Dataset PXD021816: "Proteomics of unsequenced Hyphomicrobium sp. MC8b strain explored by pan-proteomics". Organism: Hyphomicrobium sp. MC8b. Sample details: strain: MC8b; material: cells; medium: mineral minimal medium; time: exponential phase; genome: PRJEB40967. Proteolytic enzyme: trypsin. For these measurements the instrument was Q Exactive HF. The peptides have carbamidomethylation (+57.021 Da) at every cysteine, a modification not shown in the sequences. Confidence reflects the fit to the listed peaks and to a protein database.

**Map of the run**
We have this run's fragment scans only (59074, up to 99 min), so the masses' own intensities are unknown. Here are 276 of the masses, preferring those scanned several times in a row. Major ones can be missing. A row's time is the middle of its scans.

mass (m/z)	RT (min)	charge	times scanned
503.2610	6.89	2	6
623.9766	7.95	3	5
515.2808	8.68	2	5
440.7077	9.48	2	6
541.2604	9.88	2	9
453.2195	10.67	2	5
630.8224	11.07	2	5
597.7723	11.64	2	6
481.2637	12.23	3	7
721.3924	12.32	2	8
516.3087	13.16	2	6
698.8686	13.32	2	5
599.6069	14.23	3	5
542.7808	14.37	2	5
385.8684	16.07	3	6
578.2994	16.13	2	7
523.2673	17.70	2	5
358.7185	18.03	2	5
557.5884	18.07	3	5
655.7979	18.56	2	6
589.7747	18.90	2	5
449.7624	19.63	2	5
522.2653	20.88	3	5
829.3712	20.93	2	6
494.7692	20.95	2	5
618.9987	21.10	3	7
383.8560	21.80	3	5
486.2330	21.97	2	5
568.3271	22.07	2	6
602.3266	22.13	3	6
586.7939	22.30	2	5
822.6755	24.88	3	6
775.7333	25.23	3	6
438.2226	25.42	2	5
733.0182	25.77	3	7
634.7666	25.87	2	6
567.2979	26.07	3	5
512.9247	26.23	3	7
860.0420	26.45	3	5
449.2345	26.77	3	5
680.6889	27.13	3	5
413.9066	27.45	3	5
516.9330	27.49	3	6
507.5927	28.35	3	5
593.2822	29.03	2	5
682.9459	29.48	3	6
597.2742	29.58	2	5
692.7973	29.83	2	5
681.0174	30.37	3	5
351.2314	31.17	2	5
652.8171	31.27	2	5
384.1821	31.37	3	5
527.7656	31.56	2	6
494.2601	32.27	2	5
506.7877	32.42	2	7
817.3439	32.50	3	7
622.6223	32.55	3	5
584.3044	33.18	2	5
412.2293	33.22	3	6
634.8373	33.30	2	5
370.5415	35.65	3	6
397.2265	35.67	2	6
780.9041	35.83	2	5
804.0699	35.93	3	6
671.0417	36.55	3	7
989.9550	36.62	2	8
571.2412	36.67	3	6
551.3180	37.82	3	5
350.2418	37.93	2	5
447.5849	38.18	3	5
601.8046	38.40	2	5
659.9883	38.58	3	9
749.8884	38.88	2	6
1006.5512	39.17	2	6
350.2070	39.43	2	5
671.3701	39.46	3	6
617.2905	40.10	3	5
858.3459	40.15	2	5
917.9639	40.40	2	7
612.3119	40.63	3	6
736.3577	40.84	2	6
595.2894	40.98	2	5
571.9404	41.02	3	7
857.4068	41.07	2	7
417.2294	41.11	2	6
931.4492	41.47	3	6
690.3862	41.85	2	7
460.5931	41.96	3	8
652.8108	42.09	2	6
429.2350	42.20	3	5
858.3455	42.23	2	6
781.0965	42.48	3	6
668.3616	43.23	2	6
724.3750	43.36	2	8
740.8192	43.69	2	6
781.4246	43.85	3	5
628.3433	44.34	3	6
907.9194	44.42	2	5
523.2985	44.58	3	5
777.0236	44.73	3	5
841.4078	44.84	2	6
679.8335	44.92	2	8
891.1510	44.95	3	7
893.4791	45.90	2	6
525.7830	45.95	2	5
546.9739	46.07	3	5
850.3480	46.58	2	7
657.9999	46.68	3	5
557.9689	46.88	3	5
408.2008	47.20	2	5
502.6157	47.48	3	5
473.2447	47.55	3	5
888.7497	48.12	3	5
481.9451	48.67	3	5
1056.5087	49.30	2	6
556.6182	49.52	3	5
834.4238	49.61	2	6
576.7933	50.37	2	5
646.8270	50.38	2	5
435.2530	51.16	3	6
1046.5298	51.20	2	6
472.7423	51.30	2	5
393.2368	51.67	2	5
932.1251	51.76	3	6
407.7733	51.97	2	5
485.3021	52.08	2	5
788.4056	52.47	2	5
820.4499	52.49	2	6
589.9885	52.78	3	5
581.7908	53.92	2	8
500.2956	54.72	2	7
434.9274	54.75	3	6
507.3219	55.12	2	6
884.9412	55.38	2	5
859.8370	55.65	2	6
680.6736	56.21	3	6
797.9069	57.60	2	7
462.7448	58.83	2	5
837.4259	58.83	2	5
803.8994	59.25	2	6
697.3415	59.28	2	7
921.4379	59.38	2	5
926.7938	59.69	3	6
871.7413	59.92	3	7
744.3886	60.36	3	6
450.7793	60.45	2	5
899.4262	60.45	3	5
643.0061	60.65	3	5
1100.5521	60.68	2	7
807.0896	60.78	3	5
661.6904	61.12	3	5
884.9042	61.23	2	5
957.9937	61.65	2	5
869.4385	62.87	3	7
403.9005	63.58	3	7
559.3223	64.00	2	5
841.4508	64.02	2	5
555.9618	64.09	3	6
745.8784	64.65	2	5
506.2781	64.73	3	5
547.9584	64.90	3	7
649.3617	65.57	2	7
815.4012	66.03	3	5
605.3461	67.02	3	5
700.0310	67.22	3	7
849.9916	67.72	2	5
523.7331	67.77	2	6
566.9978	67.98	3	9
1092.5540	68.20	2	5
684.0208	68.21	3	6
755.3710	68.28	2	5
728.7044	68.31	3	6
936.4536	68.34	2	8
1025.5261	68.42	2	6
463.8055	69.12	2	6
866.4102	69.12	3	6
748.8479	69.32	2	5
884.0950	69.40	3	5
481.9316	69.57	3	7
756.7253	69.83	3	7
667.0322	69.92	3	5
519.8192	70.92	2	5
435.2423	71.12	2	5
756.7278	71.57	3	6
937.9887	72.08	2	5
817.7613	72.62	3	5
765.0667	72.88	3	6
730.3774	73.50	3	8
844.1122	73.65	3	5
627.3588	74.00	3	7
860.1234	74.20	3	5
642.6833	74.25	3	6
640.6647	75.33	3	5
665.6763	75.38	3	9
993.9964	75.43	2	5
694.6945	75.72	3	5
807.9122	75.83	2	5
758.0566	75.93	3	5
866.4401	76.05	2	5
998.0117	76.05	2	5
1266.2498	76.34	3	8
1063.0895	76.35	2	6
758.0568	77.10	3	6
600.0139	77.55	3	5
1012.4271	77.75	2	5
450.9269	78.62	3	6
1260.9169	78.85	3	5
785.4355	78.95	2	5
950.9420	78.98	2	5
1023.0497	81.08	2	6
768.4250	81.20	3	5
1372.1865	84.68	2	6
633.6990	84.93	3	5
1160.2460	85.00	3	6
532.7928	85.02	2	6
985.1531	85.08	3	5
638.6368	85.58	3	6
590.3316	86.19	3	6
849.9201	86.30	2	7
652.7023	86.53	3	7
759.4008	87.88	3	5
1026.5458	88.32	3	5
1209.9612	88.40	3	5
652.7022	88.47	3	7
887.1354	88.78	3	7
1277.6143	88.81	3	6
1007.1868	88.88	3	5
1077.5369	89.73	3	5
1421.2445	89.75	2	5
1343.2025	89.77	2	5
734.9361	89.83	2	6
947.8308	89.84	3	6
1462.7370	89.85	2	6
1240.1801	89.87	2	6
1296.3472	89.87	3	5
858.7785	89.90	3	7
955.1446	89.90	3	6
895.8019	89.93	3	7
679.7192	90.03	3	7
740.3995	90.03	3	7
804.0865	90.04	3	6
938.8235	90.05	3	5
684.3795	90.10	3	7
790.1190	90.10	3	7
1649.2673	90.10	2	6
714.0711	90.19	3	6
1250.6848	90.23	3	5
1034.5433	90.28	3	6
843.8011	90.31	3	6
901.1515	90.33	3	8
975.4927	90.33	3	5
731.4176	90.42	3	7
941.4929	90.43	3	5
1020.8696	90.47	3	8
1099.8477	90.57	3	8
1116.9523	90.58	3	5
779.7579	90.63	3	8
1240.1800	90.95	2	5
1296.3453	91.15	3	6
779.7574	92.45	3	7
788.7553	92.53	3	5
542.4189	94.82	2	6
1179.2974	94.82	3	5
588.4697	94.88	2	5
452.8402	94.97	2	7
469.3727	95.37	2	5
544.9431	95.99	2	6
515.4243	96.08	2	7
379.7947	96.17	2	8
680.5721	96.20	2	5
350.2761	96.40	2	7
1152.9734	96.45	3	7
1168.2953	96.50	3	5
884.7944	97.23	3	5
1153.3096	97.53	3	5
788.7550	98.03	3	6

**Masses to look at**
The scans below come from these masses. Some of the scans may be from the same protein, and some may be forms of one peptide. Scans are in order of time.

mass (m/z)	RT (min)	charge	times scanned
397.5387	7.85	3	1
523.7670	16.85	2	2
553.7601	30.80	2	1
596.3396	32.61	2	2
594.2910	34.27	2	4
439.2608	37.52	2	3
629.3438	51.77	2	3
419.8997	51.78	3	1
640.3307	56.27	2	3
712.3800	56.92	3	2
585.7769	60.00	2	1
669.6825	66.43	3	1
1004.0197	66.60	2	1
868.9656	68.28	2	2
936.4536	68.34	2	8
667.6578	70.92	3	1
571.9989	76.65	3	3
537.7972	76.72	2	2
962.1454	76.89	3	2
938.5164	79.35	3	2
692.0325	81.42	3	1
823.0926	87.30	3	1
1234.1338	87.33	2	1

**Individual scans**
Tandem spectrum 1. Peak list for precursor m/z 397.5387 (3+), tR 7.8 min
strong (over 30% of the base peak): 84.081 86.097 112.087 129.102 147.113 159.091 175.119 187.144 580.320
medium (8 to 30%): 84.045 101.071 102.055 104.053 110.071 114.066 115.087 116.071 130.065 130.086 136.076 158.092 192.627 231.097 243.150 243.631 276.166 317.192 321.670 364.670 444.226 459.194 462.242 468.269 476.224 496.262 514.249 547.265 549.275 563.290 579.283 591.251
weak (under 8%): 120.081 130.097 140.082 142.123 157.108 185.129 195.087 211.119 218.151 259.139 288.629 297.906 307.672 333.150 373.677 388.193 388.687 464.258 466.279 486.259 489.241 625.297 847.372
Annotation: 175.119: y1; 276.166: y2; 462.242: y3; 549.275: y4; 192.627: b3^2; 321.670: b5^2; 157.108: y1-18; 158.092: y1-17; 259.139: y2-17; 211.119: b2-17; 496.262: b4-17; 625.297: b5-17; 84.045: immonium E-18; 102.055: immonium E; 112.087: immonium R-17; 159.091: immonium W
Sequence: ARREESWTR 90%

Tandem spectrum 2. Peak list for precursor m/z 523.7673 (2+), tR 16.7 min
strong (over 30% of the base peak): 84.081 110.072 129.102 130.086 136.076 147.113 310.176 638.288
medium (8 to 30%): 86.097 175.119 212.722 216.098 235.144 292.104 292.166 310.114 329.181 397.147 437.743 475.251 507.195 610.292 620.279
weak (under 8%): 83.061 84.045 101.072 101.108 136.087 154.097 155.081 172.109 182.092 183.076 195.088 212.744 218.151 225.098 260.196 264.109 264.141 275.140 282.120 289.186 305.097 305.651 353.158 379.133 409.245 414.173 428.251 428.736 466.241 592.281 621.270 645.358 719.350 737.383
Annotation: 147.113: y1; 310.176: y2; 409.245: y3; 437.743: y7^2; 310.114: b3; 397.147: b4; 638.288: b6; 129.102: y1-18; 130.086: y1-17; 292.166: y2-18; 428.736: y7-18^2; 292.104: b3-18; 379.133: b4-18; 507.195: b5-18; 620.279: b6-18; 719.350: b7-18; 282.120: a3; 610.292: a6; 195.088: GH internal; 216.098: SQ internal; 225.098: HS internal; 329.181: SQL internal; 353.158: HSQ internal; 428.251: SQLV internal; 466.241: HSQL internal; 84.045: immonium Q-17; 84.081: immonium K-17; 86.097: immonium L/I; 101.072: immonium Q; 101.108: immonium K; 110.072: immonium H; 136.076: immonium Y
Sequence: DGHSQLVYK 90%

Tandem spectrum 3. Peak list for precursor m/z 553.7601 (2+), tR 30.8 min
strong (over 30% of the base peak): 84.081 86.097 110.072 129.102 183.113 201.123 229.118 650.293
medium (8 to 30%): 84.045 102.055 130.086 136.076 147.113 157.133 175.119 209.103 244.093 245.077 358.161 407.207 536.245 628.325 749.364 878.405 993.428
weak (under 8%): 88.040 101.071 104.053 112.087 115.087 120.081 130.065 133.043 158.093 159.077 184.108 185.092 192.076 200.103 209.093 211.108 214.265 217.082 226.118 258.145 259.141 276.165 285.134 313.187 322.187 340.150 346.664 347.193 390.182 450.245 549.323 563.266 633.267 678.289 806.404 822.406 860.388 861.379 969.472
Annotation: 175.119: y1; 276.165: y2; 407.207: y3; 536.245: y4; 650.293: y5; 749.364: y6; 878.405: y7; 993.428: y8; 229.118: b2; 358.161: b3; 158.093: y1-17; 259.141: y2-17; 390.182: y3-17; 633.267: y5-17; 860.388: y7-18; 861.379: y7-17; 211.108: b2-18; 340.150: b3-18; 201.123: a2; 217.082: DE-28 internal; 244.093: NE internal; 245.077: DE internal; 84.045: immonium E-18; 86.097: immonium L/I; 88.040: immonium D; 102.055: immonium E; 104.053: immonium M; 112.087: immonium R-17
Sequence: IDEVNEMTR 65%; alternatively LDEVNEMTR 30%

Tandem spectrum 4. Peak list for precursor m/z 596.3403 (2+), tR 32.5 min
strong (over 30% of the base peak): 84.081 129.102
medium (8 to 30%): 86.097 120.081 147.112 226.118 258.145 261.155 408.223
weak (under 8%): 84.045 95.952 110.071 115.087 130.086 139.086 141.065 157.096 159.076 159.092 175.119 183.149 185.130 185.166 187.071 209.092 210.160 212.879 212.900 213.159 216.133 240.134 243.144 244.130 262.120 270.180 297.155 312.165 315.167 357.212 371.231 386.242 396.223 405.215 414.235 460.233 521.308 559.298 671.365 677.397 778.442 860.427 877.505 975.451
Annotation: 147.112: y1; 261.155: y2; 408.223: y3; 521.308: y4; 677.397: y6; 778.442: y7; 877.505: y8; 187.071: b2; 315.167: b3; 414.235: b4; 258.145: b5^2; 671.365: b7; 129.102: y1-18; 130.086: y1-17; 243.144: y2-18; 244.130: y2-17; 297.155: b3-18; 396.223: b4-18; 159.076: a2; 386.242: a4; 270.180: GVI internal; 357.212: EKV internal; 371.231: TGVI internal; 84.045: immonium E-18; 84.081: immonium K-17; 86.097: immonium L/I; 120.081: immonium F
Sequence: GEKVTGVIFNK 99%

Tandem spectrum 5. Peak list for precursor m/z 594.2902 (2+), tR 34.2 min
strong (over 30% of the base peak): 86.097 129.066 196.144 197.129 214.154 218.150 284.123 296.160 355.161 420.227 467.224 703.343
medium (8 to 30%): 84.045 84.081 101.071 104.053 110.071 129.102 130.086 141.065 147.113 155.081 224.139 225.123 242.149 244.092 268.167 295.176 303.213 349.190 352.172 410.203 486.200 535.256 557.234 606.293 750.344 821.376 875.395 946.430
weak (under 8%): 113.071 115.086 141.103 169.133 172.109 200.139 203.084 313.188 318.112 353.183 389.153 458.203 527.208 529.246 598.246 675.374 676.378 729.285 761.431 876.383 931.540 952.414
Annotation: 147.113: y1; 218.150: y2; 349.190: y3; 420.227: y4; 535.256: y5; 606.293: y6; 703.343: y7; 352.172: y7^2; 875.395: y9; 946.430: y10; 242.149: b2; 313.188: b3; 129.102: y1-18; 130.086: y1-17; 200.139: y2-18; 224.139: b2-18; 225.123: b2-17; 295.176: b3-18; 296.160: b3-17; 353.183: b4-17; 467.224: b5-18; 750.344: b8-18; 821.376: b9-18; 952.414: b10-18; 101.071: a1; 214.154: a2; 129.066: AG internal; 203.084: AM internal; 244.092: AGD internal; 284.123: DPA internal; 318.112: DAM internal; 355.161: PADA internal; 486.200: PADAM internal; 84.045: immonium Q-17; 84.081: immonium K-17; 86.097: immonium L/I; 104.053: immonium M
Sequence: QLAGDPADAMAK 99%

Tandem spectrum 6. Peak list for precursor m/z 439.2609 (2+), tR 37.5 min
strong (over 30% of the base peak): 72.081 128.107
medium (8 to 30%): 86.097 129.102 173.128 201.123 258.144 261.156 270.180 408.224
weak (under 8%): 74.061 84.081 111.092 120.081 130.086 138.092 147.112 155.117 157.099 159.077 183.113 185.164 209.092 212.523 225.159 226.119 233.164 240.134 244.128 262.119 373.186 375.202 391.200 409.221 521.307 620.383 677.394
Against scan 4, this peptide measures about 314.16 Da lighter. Recurring here: scan 4's y1, y2, y3, y4 and y6.
Annotation: 147.112: y1; 261.156: y2; 408.224: y3; 521.307: y4; 620.383: y5; 677.394: y6; 201.123: b2; 258.144: b3; 129.102: y1-18; 130.086: y1-17; 244.128: y2-17; 391.200: y3-17; 183.113: b2-18; 240.134: b3-18; 173.128: a2; 159.077: TG internal; 262.119: FN internal; 270.180: GVI internal; 375.202: IFN internal; 72.081: immonium V; 74.061: immonium T; 84.081: immonium K-17; 86.097: immonium L/I; 120.081: immonium F
Sequence: VTGVIFNK 99%

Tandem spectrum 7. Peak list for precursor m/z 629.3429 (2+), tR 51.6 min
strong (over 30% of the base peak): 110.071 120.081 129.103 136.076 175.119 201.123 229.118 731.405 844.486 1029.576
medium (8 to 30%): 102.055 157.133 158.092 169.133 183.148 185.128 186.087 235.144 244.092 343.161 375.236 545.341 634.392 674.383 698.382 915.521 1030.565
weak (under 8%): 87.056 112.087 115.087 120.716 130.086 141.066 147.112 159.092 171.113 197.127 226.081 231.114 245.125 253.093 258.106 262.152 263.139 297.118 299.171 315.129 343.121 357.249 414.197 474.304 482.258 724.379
Annotation: 175.119: y1; 262.152: y2; 375.236: y3; 474.304: y4; 545.341: y5; 674.383: y6; 731.405: y7; 844.486: y8; 915.521: y9; 1029.576: y10; 229.118: b2; 343.161: b3; 414.197: b4; 158.092: y1-17; 245.125: y2-17; 201.123: a2; 157.133: AL-28 internal; 171.113: LG internal; 185.128: AL internal; 186.087: NA internal; 226.081: EN-18 internal; 244.092: EN internal; 258.106: GEA internal; 297.118: ENA-18 internal; 299.171: NAL internal; 315.129: ENA internal; 87.056: immonium N; 102.055: immonium E; 112.087: immonium R-17
Sequence: VENALGEAVLSR 99%

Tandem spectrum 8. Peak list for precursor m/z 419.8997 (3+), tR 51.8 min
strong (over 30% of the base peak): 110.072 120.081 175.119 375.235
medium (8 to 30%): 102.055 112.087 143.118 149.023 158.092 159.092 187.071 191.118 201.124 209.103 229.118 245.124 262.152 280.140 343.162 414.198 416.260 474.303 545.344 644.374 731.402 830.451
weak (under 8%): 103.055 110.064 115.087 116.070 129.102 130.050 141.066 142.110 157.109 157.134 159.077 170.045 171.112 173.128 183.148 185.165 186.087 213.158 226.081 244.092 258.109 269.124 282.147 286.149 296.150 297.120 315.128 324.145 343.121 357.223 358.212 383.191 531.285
The same neutral mass as scan 7, in a different charge state and at about the same time. The peaks in common include scan 7's b3, b4, y1, y2, y3, y4, y5 and y7.
Annotation: 175.119: y1; 262.152: y2; 375.235: y3; 474.303: y4; 545.344: y5; 731.402: y7; 229.118: b2; 343.162: b3; 414.198: b4; 157.109: y1-18; 158.092: y1-17; 245.124: y2-17; 357.223: y3-18; 358.212: y3-17; 201.124: a2; 258.109: GEA internal; 297.120: ENA-18 internal; 315.128: ENA internal; 102.055: immonium E; 112.087: immonium R-17
Sequence: VENALGEAVLSR 99%

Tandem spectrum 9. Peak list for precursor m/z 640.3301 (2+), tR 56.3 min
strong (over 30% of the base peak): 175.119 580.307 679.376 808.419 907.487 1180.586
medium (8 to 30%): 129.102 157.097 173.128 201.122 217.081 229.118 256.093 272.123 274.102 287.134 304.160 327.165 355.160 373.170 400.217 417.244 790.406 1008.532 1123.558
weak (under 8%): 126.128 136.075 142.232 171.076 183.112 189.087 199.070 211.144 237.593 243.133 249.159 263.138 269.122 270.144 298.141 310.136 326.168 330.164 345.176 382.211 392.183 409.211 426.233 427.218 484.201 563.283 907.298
Annotation: 175.119: y1; 304.160: y2; 417.244: y3; 580.307: y4; 679.376: y5; 808.419: y6; 907.487: y7; 1008.532: y8; 1123.558: y9; 1180.586: y10; 157.097: b2; 272.123: b3; 373.170: b4; 287.134: y2-17; 400.217: y3-17; 563.283: y4-17; 790.406: y6-18; 355.160: b4-18; 129.102: a2; 345.176: a4; 173.128: TV-28 internal; 183.112: TV-18 internal; 189.087: DT-28 internal; 199.070: DT-18 internal; 201.122: TV internal; 217.081: DT internal; 229.118: VE internal; 243.133: LE internal; 256.093: GDT-18 internal; 263.138: VY internal; 274.102: GDT internal; 330.164: TVE internal; 392.183: EVY internal; 136.075: immonium Y
Sequence: VGDTVEVYLER 99%

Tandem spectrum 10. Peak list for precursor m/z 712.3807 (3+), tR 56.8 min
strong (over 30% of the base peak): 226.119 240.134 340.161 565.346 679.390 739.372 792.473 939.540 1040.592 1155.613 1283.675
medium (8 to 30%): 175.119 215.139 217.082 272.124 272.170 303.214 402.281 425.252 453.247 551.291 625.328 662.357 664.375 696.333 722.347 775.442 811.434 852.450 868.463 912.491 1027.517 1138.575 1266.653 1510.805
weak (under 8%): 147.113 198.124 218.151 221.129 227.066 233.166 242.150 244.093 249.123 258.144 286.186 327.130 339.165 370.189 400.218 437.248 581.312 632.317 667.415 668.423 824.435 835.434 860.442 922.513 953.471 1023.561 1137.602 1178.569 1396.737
Annotation: 147.113: y1; 303.214: y2; 402.281: y3; 565.346: y4; 679.390: y5; 792.473: y6; 939.540: y7; 1040.592: y8; 1155.613: y9; 1283.675: y10; 1396.737: y11; 1510.805: y12; 868.463: y14^2; 272.124: b3; 400.218: b4; 625.328: b6; 739.372: b7; 370.189: b7^2; 852.450: b8; 286.186: y2-17; 662.357: y5-17; 775.442: y6-17; 922.513: y7-17; 1023.561: y8-17; 1137.602: y9-18; 1138.575: y9-17; 1266.653: y10-17; 240.134: b5-18^2; 722.347: b7-17; 835.434: b8-17; 1178.569: b11-18; 198.124: PQ-28 internal; 217.082: DT internal; 221.129: TF-28 internal; 226.119: PQ internal; 242.150: LQ internal; 244.093: QD internal; 249.123: TF internal; 258.144: EK internal; 340.161: PQN internal; 453.247: PQNL internal; 696.333: PQNLQD internal
Sequence: AAEKPQNLQDTFLNYVRK 99%

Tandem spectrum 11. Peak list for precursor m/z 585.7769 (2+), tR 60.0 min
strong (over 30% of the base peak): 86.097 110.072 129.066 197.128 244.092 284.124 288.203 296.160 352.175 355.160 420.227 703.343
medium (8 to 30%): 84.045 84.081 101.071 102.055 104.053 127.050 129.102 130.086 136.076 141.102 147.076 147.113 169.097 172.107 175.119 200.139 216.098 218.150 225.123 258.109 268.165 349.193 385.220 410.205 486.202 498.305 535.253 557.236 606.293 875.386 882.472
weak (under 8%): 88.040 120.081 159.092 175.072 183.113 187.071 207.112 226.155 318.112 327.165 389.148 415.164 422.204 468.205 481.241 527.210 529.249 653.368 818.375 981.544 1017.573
Compared with scan 5, this peptide measures about 17.03 Da lighter. Recurring here: that scan's y2, y3, y4, y5, y6, y7, y7^2 and y9. Moved by the same mass: that scan's b2 to 225.123, b3 to 296.160.
Annotation: 147.113: y1; 218.150: y2; 349.193: y3; 420.227: y4; 535.253: y5; 606.293: y6; 703.343: y7; 352.175: y7^2; 818.375: y8; 875.386: y9; 225.123: b2; 296.160: b3; 468.205: b5; 129.102: y1-18; 130.086: y1-17; 200.139: y2-18; 207.112: b2-18; 84.045: a1; 197.128: a2; 268.165: a3; 129.066: AG internal; 141.102: PA-28 internal; 169.097: PA internal; 187.071: AD internal; 244.092: AGD internal; 258.109: ADA internal; 284.124: DPA internal; 318.112: DAM internal; 355.160: PADA internal; 389.148: ADAM internal; 486.202: PADAM internal; 557.236: PADAMA internal; 84.081: immonium K-17; 86.097: immonium L/I; 88.040: immonium D; 101.071: immonium Q; 104.053: immonium M
Sequence: [-17.0265]-QLAGDPADAMAK 99%

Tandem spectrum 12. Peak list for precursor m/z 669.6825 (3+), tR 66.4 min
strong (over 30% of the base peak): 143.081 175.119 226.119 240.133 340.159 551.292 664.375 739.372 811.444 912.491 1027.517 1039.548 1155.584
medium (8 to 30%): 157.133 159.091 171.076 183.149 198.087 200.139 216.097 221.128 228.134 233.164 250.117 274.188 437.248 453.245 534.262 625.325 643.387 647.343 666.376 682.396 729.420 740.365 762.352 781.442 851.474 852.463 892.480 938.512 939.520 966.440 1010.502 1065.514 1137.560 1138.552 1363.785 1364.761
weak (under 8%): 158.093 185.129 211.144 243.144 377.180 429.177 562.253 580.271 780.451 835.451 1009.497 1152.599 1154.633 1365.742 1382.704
Relative to scan 10, this peptide measures about 128.09 Da lighter. The peaks in common include that scan's b6, b7 and b8. Shifted by that mass: that scan's y2 to 175.119 (y1 here), y3 to 274.188 (y2 here), y4 to 437.248 (y3 here), y5 to 551.292 (y4 here), y6 to 664.375 (y5 here).
Annotation: 175.119: y1; 274.188: y2; 437.248: y3; 551.292: y4; 664.375: y5; 811.444: y6; 912.491: y7; 1027.517: y8; 1155.584: y9; 1382.704: y11; 143.081: b2; 625.325: b6; 739.372: b7; 852.463: b8; 158.093: y1-17; 534.262: y4-17; 1137.560: y9-18; 1138.552: y9-17; 240.133: b5-18^2; 200.139: NL-28 internal; 226.119: PQ internal; 228.134: NL internal; 340.159: PQN internal; 377.180: NYV internal; 453.245: PQNL internal
Sequence: AAEKPQNLQDTFLNYVR 99%

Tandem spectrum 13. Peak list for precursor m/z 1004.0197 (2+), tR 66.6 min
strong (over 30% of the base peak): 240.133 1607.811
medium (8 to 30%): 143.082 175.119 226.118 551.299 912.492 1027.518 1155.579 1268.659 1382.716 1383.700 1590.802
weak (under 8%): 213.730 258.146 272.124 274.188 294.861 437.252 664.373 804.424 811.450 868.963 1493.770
Same neutral mass as scan 12, in a different charge state and at about the same time. The peaks in common include that scan's y3, y4, y5, y6, y7, y8, y9 and y11.
Annotation: 175.119: y1; 274.188: y2; 437.252: y3; 551.299: y4; 664.373: y5; 811.450: y6; 912.492: y7; 1027.518: y8; 1155.579: y9; 1268.659: y10; 1382.716: y11; 1607.811: y13; 804.424: y13^2; 143.082: b2; 272.124: b3; 1590.802: y13-17; 226.118: PQ internal; 240.133: EK-18 internal; 258.146: EK internal
Sequence: AAEKPQNLQDTFLNYVR 99%

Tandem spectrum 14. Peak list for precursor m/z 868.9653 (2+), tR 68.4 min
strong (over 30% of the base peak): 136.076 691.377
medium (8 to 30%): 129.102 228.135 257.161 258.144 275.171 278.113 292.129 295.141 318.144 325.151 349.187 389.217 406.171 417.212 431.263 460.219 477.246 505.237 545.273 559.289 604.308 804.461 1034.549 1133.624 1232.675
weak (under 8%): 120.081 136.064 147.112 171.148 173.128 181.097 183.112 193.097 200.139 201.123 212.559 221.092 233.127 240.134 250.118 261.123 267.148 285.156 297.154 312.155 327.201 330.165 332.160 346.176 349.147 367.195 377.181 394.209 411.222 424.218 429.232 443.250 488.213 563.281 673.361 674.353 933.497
Annotation: 147.112: y1; 275.171: y2; 431.263: y4; 691.377: y6; 804.461: y7; 933.497: y8; 1034.549: y9; 1133.624: y10; 1232.675: y11; 278.113: b3; 406.171: b4; 505.237: b5; 604.308: b6; 129.102: y1-18; 257.161: y2-18; 258.144: y2-17; 674.353: y6-17; 488.213: b5-17; 250.118: a3; 477.246: a5; 173.128: VT-28 internal; 183.112: VT-18 internal; 193.097: GY-28 internal; 200.139: QV-28 internal; 201.123: VT internal; 221.092: GY internal; 228.135: QV internal; 233.127: PY-28 internal; 261.123: PY internal; 285.156: GVQ internal; 292.129: YQ internal; 312.155: VTE-18 internal; 318.144: PYG internal; 327.201: QVV internal; 330.165: VTE internal; 417.212: PYGV internal; 429.232: VVTE internal; 443.250: VTEI internal; 545.273: PYGVQ internal; 136.076: immonium Y
Sequence: GGYQVVVTEIPYGVQK 99%

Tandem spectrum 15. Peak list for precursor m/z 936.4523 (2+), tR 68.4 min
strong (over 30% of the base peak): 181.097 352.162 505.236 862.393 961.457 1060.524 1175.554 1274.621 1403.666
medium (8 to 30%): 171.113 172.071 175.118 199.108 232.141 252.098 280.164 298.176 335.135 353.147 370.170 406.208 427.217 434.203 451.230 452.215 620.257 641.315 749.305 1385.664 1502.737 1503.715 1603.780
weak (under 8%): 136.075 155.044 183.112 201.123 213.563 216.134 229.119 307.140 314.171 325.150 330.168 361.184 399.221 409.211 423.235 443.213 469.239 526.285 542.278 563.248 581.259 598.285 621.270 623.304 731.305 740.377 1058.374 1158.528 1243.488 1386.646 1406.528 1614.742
Annotation: none
Sequence: unidentified

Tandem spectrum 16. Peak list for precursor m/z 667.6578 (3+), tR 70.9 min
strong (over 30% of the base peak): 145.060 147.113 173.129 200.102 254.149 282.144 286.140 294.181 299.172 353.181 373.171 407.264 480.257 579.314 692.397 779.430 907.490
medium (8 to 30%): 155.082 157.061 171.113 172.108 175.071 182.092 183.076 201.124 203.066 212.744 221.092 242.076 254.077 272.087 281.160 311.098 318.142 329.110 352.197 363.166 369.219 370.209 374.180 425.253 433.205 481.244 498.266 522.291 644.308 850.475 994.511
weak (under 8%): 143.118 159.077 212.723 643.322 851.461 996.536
Annotation: 147.113: y1; 294.181: y2; 407.264: y3; 522.291: y4; 579.314: y5; 692.397: y6; 779.430: y7; 850.475: y8; 907.490: y9; 994.511: y10; 200.102: b2; 299.172: b3; 370.209: b4; 498.266: b5; 182.092: b2-18; 183.076: b2-17; 281.160: b3-18; 282.144: b3-17; 352.197: b4-18; 353.181: b4-17; 480.257: b5-18; 481.244: b5-17; 643.322: b6-18; 644.308: b6-17; 172.108: a2; 143.118: AV-28 internal; 145.060: GS internal; 157.061: SS-18 internal; 159.077: AS internal; 171.113: AV internal; 173.129: SL-28 internal; 175.071: SS internal; 201.124: SL internal; 203.066: SD internal; 221.092: YG internal; 286.140: LGD internal; 363.166: AQY internal; 373.171: SLGD internal; 433.205: GDIF internal
Sequence: QAVAQYGSSDSGASLGDIFK 99%

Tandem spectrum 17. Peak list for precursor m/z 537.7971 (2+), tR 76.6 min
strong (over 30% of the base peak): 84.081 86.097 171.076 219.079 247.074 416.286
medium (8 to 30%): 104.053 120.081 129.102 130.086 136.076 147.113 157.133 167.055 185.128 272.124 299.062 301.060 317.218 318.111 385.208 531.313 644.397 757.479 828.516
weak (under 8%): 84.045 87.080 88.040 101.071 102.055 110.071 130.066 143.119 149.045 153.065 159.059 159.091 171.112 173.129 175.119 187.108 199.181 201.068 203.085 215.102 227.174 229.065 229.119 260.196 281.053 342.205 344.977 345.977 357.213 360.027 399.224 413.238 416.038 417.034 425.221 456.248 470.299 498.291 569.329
Annotation: 147.113: y1; 260.196: y2; 317.218: y3; 416.286: y4; 531.313: y5; 644.397: y6; 757.479: y7; 828.516: y8; 247.074: b2; 318.111: b3; 129.102: y1-18; 130.086: y1-17; 229.065: b2-18; 88.040: a1; 219.079: a2; 143.119: GL-28 internal; 157.133: AI-28 internal; 171.112: GL internal; 185.128: AI internal; 187.108: DV-28 internal; 199.181: II-28 internal; 203.085: MA internal; 215.102: DV internal; 227.174: II internal; 229.119: ID internal; 272.124: DVG internal; 385.208: IDVG internal; 413.238: AIID internal; 84.081: immonium K-17; 86.097: immonium L/I; 104.053: immonium M
Sequence: DMAIIDVGLK 99%

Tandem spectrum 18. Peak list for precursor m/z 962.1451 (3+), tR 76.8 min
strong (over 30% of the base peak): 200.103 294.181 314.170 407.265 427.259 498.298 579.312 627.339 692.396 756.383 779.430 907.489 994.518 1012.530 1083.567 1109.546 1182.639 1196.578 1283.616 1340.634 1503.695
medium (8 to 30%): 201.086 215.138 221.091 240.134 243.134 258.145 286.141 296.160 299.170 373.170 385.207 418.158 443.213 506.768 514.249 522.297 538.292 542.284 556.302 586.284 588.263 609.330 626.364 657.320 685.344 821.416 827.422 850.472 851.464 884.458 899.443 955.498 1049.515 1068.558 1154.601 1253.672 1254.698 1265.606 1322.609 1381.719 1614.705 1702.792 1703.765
Against scan 16, this peptide measures about 883.46 Da heavier. The peaks in common include that scan's y3, y4, y5, y6, y7, y8, y9 and y10. Moved by the same mass: that scan's b2 to 1083.567 (b10 here), b3 to 1182.639 (b11 here), b4 to 1253.672 (b12 here), b5 to 1381.719 (b13 here).
Annotation: 294.181: y2; 407.265: y3; 522.297: y4; 579.312: y5; 692.396: y6; 779.430: y7; 850.472: y8; 907.489: y9; 994.518: y10; 1109.546: y11; 1196.578: y12; 1283.616: y13; 1340.634: y14; 1503.695: y15; 1702.792: y17; 314.170: b3; 427.259: b4; 498.298: b5; 627.339: b6; 756.383: b7; 1012.530: b9; 506.768: b9^2; 1083.567: b10; 542.284: b10^2; 1182.639: b11; 1253.672: b12; 1381.719: b13; 1265.606: y13-18; 1322.609: y14-18; 296.160: b3-18; 609.330: b6-18; 200.103: QA internal; 201.086: AE internal; 215.138: LE-28 internal; 221.091: YG internal; 240.134: EK-18 internal; 243.134: LE internal; 258.145: EK internal; 286.141: LGD internal; 299.170: QAV internal; 373.170: SLGD internal; 443.213: ELAE internal
Sequence: ALELAEEKQAVAQYGSSDSGASLGDIFK 99%

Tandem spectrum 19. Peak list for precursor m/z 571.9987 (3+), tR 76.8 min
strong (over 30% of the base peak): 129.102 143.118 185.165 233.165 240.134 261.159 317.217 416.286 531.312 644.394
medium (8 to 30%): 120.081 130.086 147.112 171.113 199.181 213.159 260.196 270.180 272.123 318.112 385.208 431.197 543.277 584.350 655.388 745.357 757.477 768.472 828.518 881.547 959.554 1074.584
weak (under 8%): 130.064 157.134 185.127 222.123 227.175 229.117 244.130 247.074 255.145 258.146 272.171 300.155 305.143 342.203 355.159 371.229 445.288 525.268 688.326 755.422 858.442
Compared with scan 17, the neutral mass is about 639.39 Da heavier. The peaks in common include that scan's y1, y2, y3, y4, y5, y6, y7 and y8.
Annotation: 147.112: y1; 260.196: y2; 317.217: y3; 416.286: y4; 531.312: y5; 644.394: y6; 757.477: y7; 828.518: y8; 959.554: y9; 1074.584: y10; 213.159: b2; 270.180: b3; 755.422: b7; 129.102: y1-18; 130.086: y1-17; 185.165: a2; 143.118: GI-28 internal; 157.134: AI-28 internal; 171.113: GI internal; 185.127: AI internal; 199.181: II-28 internal; 227.175: II internal; 229.117: ID internal; 240.134: EK-18 internal; 244.130: KD internal; 247.074: DM internal; 258.146: EK internal; 272.123: DVG internal; 300.155: GIE internal; 318.112: DMA internal; 342.203: IID internal; 371.229: IEK internal; 385.208: IDVG internal; 431.197: DMAI internal
Sequence: IVGIEKDMAIIDVGLK 99%

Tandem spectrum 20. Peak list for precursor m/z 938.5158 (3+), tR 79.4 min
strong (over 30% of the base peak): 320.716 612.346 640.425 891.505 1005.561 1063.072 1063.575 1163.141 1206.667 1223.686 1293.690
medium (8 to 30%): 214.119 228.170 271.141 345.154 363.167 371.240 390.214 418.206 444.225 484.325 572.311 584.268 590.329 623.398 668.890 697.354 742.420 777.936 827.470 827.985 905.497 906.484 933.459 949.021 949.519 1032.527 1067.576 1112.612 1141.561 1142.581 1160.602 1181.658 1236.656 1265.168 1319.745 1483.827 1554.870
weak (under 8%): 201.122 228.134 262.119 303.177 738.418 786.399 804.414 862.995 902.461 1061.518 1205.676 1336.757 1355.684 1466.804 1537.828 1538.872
Annotation: 371.240: y3; 640.425: y5; 320.716: y5^2; 1223.686: y11; 612.346: y11^2; 1336.757: y12; 668.890: y12^2; 1483.827: y13; 742.420: y13^2; 1554.870: y14; 777.936: y14^2; 827.470: y15^2; 862.995: y16^2; 891.505: y17^2; 949.021: y18^2; 1005.561: y19^2; 1063.072: y20^2; 1112.612: y21^2; 1163.141: y22^2; 1236.656: y23^2; 1265.168: y24^2; 1293.690: y25^2; 905.497: y26^3; 228.170: b2; 590.329: b6; 804.414: b8; 1032.527: b10; 1160.602: b12; 623.398: y5-17; 738.418: y6-17; 1205.676: y11-18; 1206.667: y11-17; 1319.745: y12-17; 1466.804: y13-17; 1537.828: y14-17; 572.311: b6-18; 786.399: b8-18; 1142.581: b12-18; 201.122: TV internal; 228.134: QV internal; 262.119: GGF internal; 363.167: GGFT internal; 390.214: KGGF internal; 584.268: PGSQVD internal; 949.519: y18^2 isotope; 1063.575: y20^2 isotope
Sequence: VKGGFTVDLDGAVAFLPGSQVDIRPVR 99%

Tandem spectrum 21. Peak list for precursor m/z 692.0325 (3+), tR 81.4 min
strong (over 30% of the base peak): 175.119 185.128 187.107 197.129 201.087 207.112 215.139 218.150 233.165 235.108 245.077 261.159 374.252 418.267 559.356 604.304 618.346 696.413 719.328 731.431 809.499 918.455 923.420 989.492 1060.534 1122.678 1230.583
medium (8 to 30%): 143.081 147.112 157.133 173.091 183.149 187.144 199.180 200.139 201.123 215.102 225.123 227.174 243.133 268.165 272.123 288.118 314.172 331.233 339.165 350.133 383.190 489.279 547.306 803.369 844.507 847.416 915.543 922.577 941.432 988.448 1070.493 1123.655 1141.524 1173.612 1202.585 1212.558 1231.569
Annotation: 147.112: y1; 218.150: y2; 331.233: y3; 418.267: y4; 547.306: y5; 618.346: y6; 731.431: y7; 844.507: y8; 915.543: y9; 243.133: b2; 941.432: b8; 1230.583: b11; 200.139: y2-18; 201.123: y2-17; 225.123: b2-18; 339.165: b3-18; 923.420: b8-18; 1070.493: b9-18; 1141.524: b10-18; 1212.558: b11-18; 215.139: a2; 1202.585: a11; 288.118: AES internal; 314.172: LAE internal
Sequence: ELNPSREDFAALLAESLAK 99%

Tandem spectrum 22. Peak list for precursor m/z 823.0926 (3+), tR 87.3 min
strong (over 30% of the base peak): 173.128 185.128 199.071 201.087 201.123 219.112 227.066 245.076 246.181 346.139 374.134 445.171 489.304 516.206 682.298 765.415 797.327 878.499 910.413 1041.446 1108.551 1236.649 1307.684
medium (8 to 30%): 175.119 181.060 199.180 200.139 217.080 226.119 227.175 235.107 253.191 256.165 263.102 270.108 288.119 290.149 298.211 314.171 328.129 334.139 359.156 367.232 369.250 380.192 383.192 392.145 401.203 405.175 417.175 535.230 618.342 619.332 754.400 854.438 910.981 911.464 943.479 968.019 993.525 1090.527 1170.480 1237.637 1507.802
Annotation: 246.181: y2; 173.128: y3^2; 489.304: y5; 618.342: y6; 765.415: y7; 878.499: y8; 993.525: y9; 1108.551: y10; 1236.649: y11; 1307.684: y12; 1507.802: y14; 754.400: y14^2; 854.438: y16^2; 910.981: y17^2; 245.076: b2; 392.145: b3; 1090.527: y10-18; 227.066: b2-18; 374.134: b3-18; 445.171: b4-18; 516.206: b5-18; 217.080: a2; 185.128: AL internal; 199.180: LL-28 internal; 200.139: AK internal; 201.087: AE internal; 201.123: SL internal; 219.112: FA internal; 227.175: LL internal; 235.107: DF-28 internal; 256.165: AAL internal; 263.102: DF internal; 270.108: AES-18 internal; 288.119: AES internal; 290.149: FAA internal; 298.211: ALL internal; 314.171: LAE internal; 334.139: DFA internal; 359.156: KDD internal; 369.250: AALL internal; 401.203: LAES internal; 405.175: DFAA internal
Sequence: EDFAALLAESLAKDDLFEGSVVK 99%

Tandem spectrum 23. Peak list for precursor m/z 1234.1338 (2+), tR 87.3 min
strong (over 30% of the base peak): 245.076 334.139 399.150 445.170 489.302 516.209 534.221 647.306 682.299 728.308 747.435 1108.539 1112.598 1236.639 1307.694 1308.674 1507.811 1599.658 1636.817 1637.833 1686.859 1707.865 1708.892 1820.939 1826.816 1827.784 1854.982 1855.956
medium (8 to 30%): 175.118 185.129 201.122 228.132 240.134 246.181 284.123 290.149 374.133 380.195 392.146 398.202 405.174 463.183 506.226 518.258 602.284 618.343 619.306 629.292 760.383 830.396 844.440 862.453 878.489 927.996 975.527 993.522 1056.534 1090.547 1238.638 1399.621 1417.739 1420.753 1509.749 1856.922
Same neutral mass as scan 22, in a different charge state and at about the same time. The peaks in common include that scan's y5, y6, y8, y9, y10, y11, y12 and y14.
Annotation: 246.181: y2; 489.302: y5; 618.343: y6; 878.489: y8; 993.522: y9; 1108.539: y10; 1236.639: y11; 1307.694: y12; 1420.753: y13; 1507.811: y14; 1636.817: y15; 1707.865: y16; 1820.939: y17; 245.076: b2; 392.146: b3; 463.183: b4; 534.221: b5; 647.306: b6; 760.383: b7; 975.527: y9-18; 1090.547: y10-18; 374.133: b3-18; 445.170: b4-18; 516.209: b5-18; 629.292: b6-18; 506.226: a5; 619.306: a6; 185.129: AL internal; 201.122: SL internal; 290.149: FAA internal; 334.139: DFA internal; 405.174: DFAA internal; 1637.833: y15 isotope
Sequence: EDFAALLAESLAKDDLFEGSVVK 99%

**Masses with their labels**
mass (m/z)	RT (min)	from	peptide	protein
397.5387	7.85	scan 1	ARREESWTR	30S ribosomal protein S1 (A0A1I7MV01)
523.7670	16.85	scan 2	DGHSQLVYK	hfq
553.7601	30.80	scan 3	IDEVNEMTR (I or L uncertain)	parC
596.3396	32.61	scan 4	GEKVTGVIFNK	30S ribosomal protein S1 (A0A1I7MV01)
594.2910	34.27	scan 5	QLAGDPADAMAK	a variant or close relative of 30S ribosomal protein S1 (A0A1I7MV01)
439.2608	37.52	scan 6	VTGVIFNK	30S ribosomal protein S1 (A0A1I7MV01)
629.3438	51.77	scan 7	VENALGEAVLSR	30S ribosomal protein S1 (A0A1I7MV01)
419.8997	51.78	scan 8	VENALGEAVLSR	30S ribosomal protein S1 (A0A1I7MV01)
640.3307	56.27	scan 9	VGDTVEVYLER	30S ribosomal protein S1 (A0A1I7MV01)
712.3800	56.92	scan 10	AAEKPQNLQDTFLNYVRK	hfq
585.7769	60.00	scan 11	[-17.0265]-QLAGDPADAMAK	a variant or close relative of 30S ribosomal protein S1 (A0A1I7MV01)
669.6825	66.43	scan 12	AAEKPQNLQDTFLNYVR	hfq
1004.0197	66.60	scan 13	AAEKPQNLQDTFLNYVR	hfq
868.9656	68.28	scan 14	GGYQVVVTEIPYGVQK	parC
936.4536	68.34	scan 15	not assigned	-
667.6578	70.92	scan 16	QAVAQYGSSDSGASLGDIFK	a variant or close relative of 30S ribosomal protein S1 (A0A1I7MV01)
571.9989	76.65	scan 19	IVGIEKDMAIIDVGLK	30S ribosomal protein S1 (A0A1I7MV01)
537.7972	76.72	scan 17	DMAIIDVGLK	30S ribosomal protein S1 (A0A1I7MV01)
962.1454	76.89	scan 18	ALELAEEKQAVAQYGSSDSGASLGDIFK	a variant or close relative of 30S ribosomal protein S1 (A0A1I7MV01)
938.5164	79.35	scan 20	VKGGFTVDLDGAVAFLPGSQVDIRPVR	30S ribosomal protein S1 (A0A1I7MV01)
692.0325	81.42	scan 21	ELNPSREDFAALLAESLAK	a variant or close relative of 30S ribosomal protein S1 (A0A1I7MV01)
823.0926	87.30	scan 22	EDFAALLAESLAKDDLFEGSVVK	30S ribosomal protein S1 (A0A1I7MV01)
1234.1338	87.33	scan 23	EDFAALLAESLAKDDLFEGSVVK	30S ribosomal protein S1 (A0A1I7MV01)

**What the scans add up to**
- Scans 1, 4, 5, 6, 7, 8, 9, 11, 16, 17, 18, 19, 20, 21, 22 and 23: 13 peptides of 30S ribosomal protein S1 (SAMN04488557_0384, A0A1I7MV01, Hyphomicrobium facile) or of its close relatives.
- Scans 2, 10, 12 and 13: 3 peptides of RNA-binding protein Hfq (hfq, A0A1I7NWE0, Hyphomicrobium facile). These scans cover residues 2-19 and 51-59 of its 82 residues.
- Scans 3 and 14: 2 peptides of DNA topoisomerase 4 subunit A (parC, A0A1I7NCE9, Hyphomicrobium facile). These scans cover residues 260-275 and 670-678 of its 749 residues.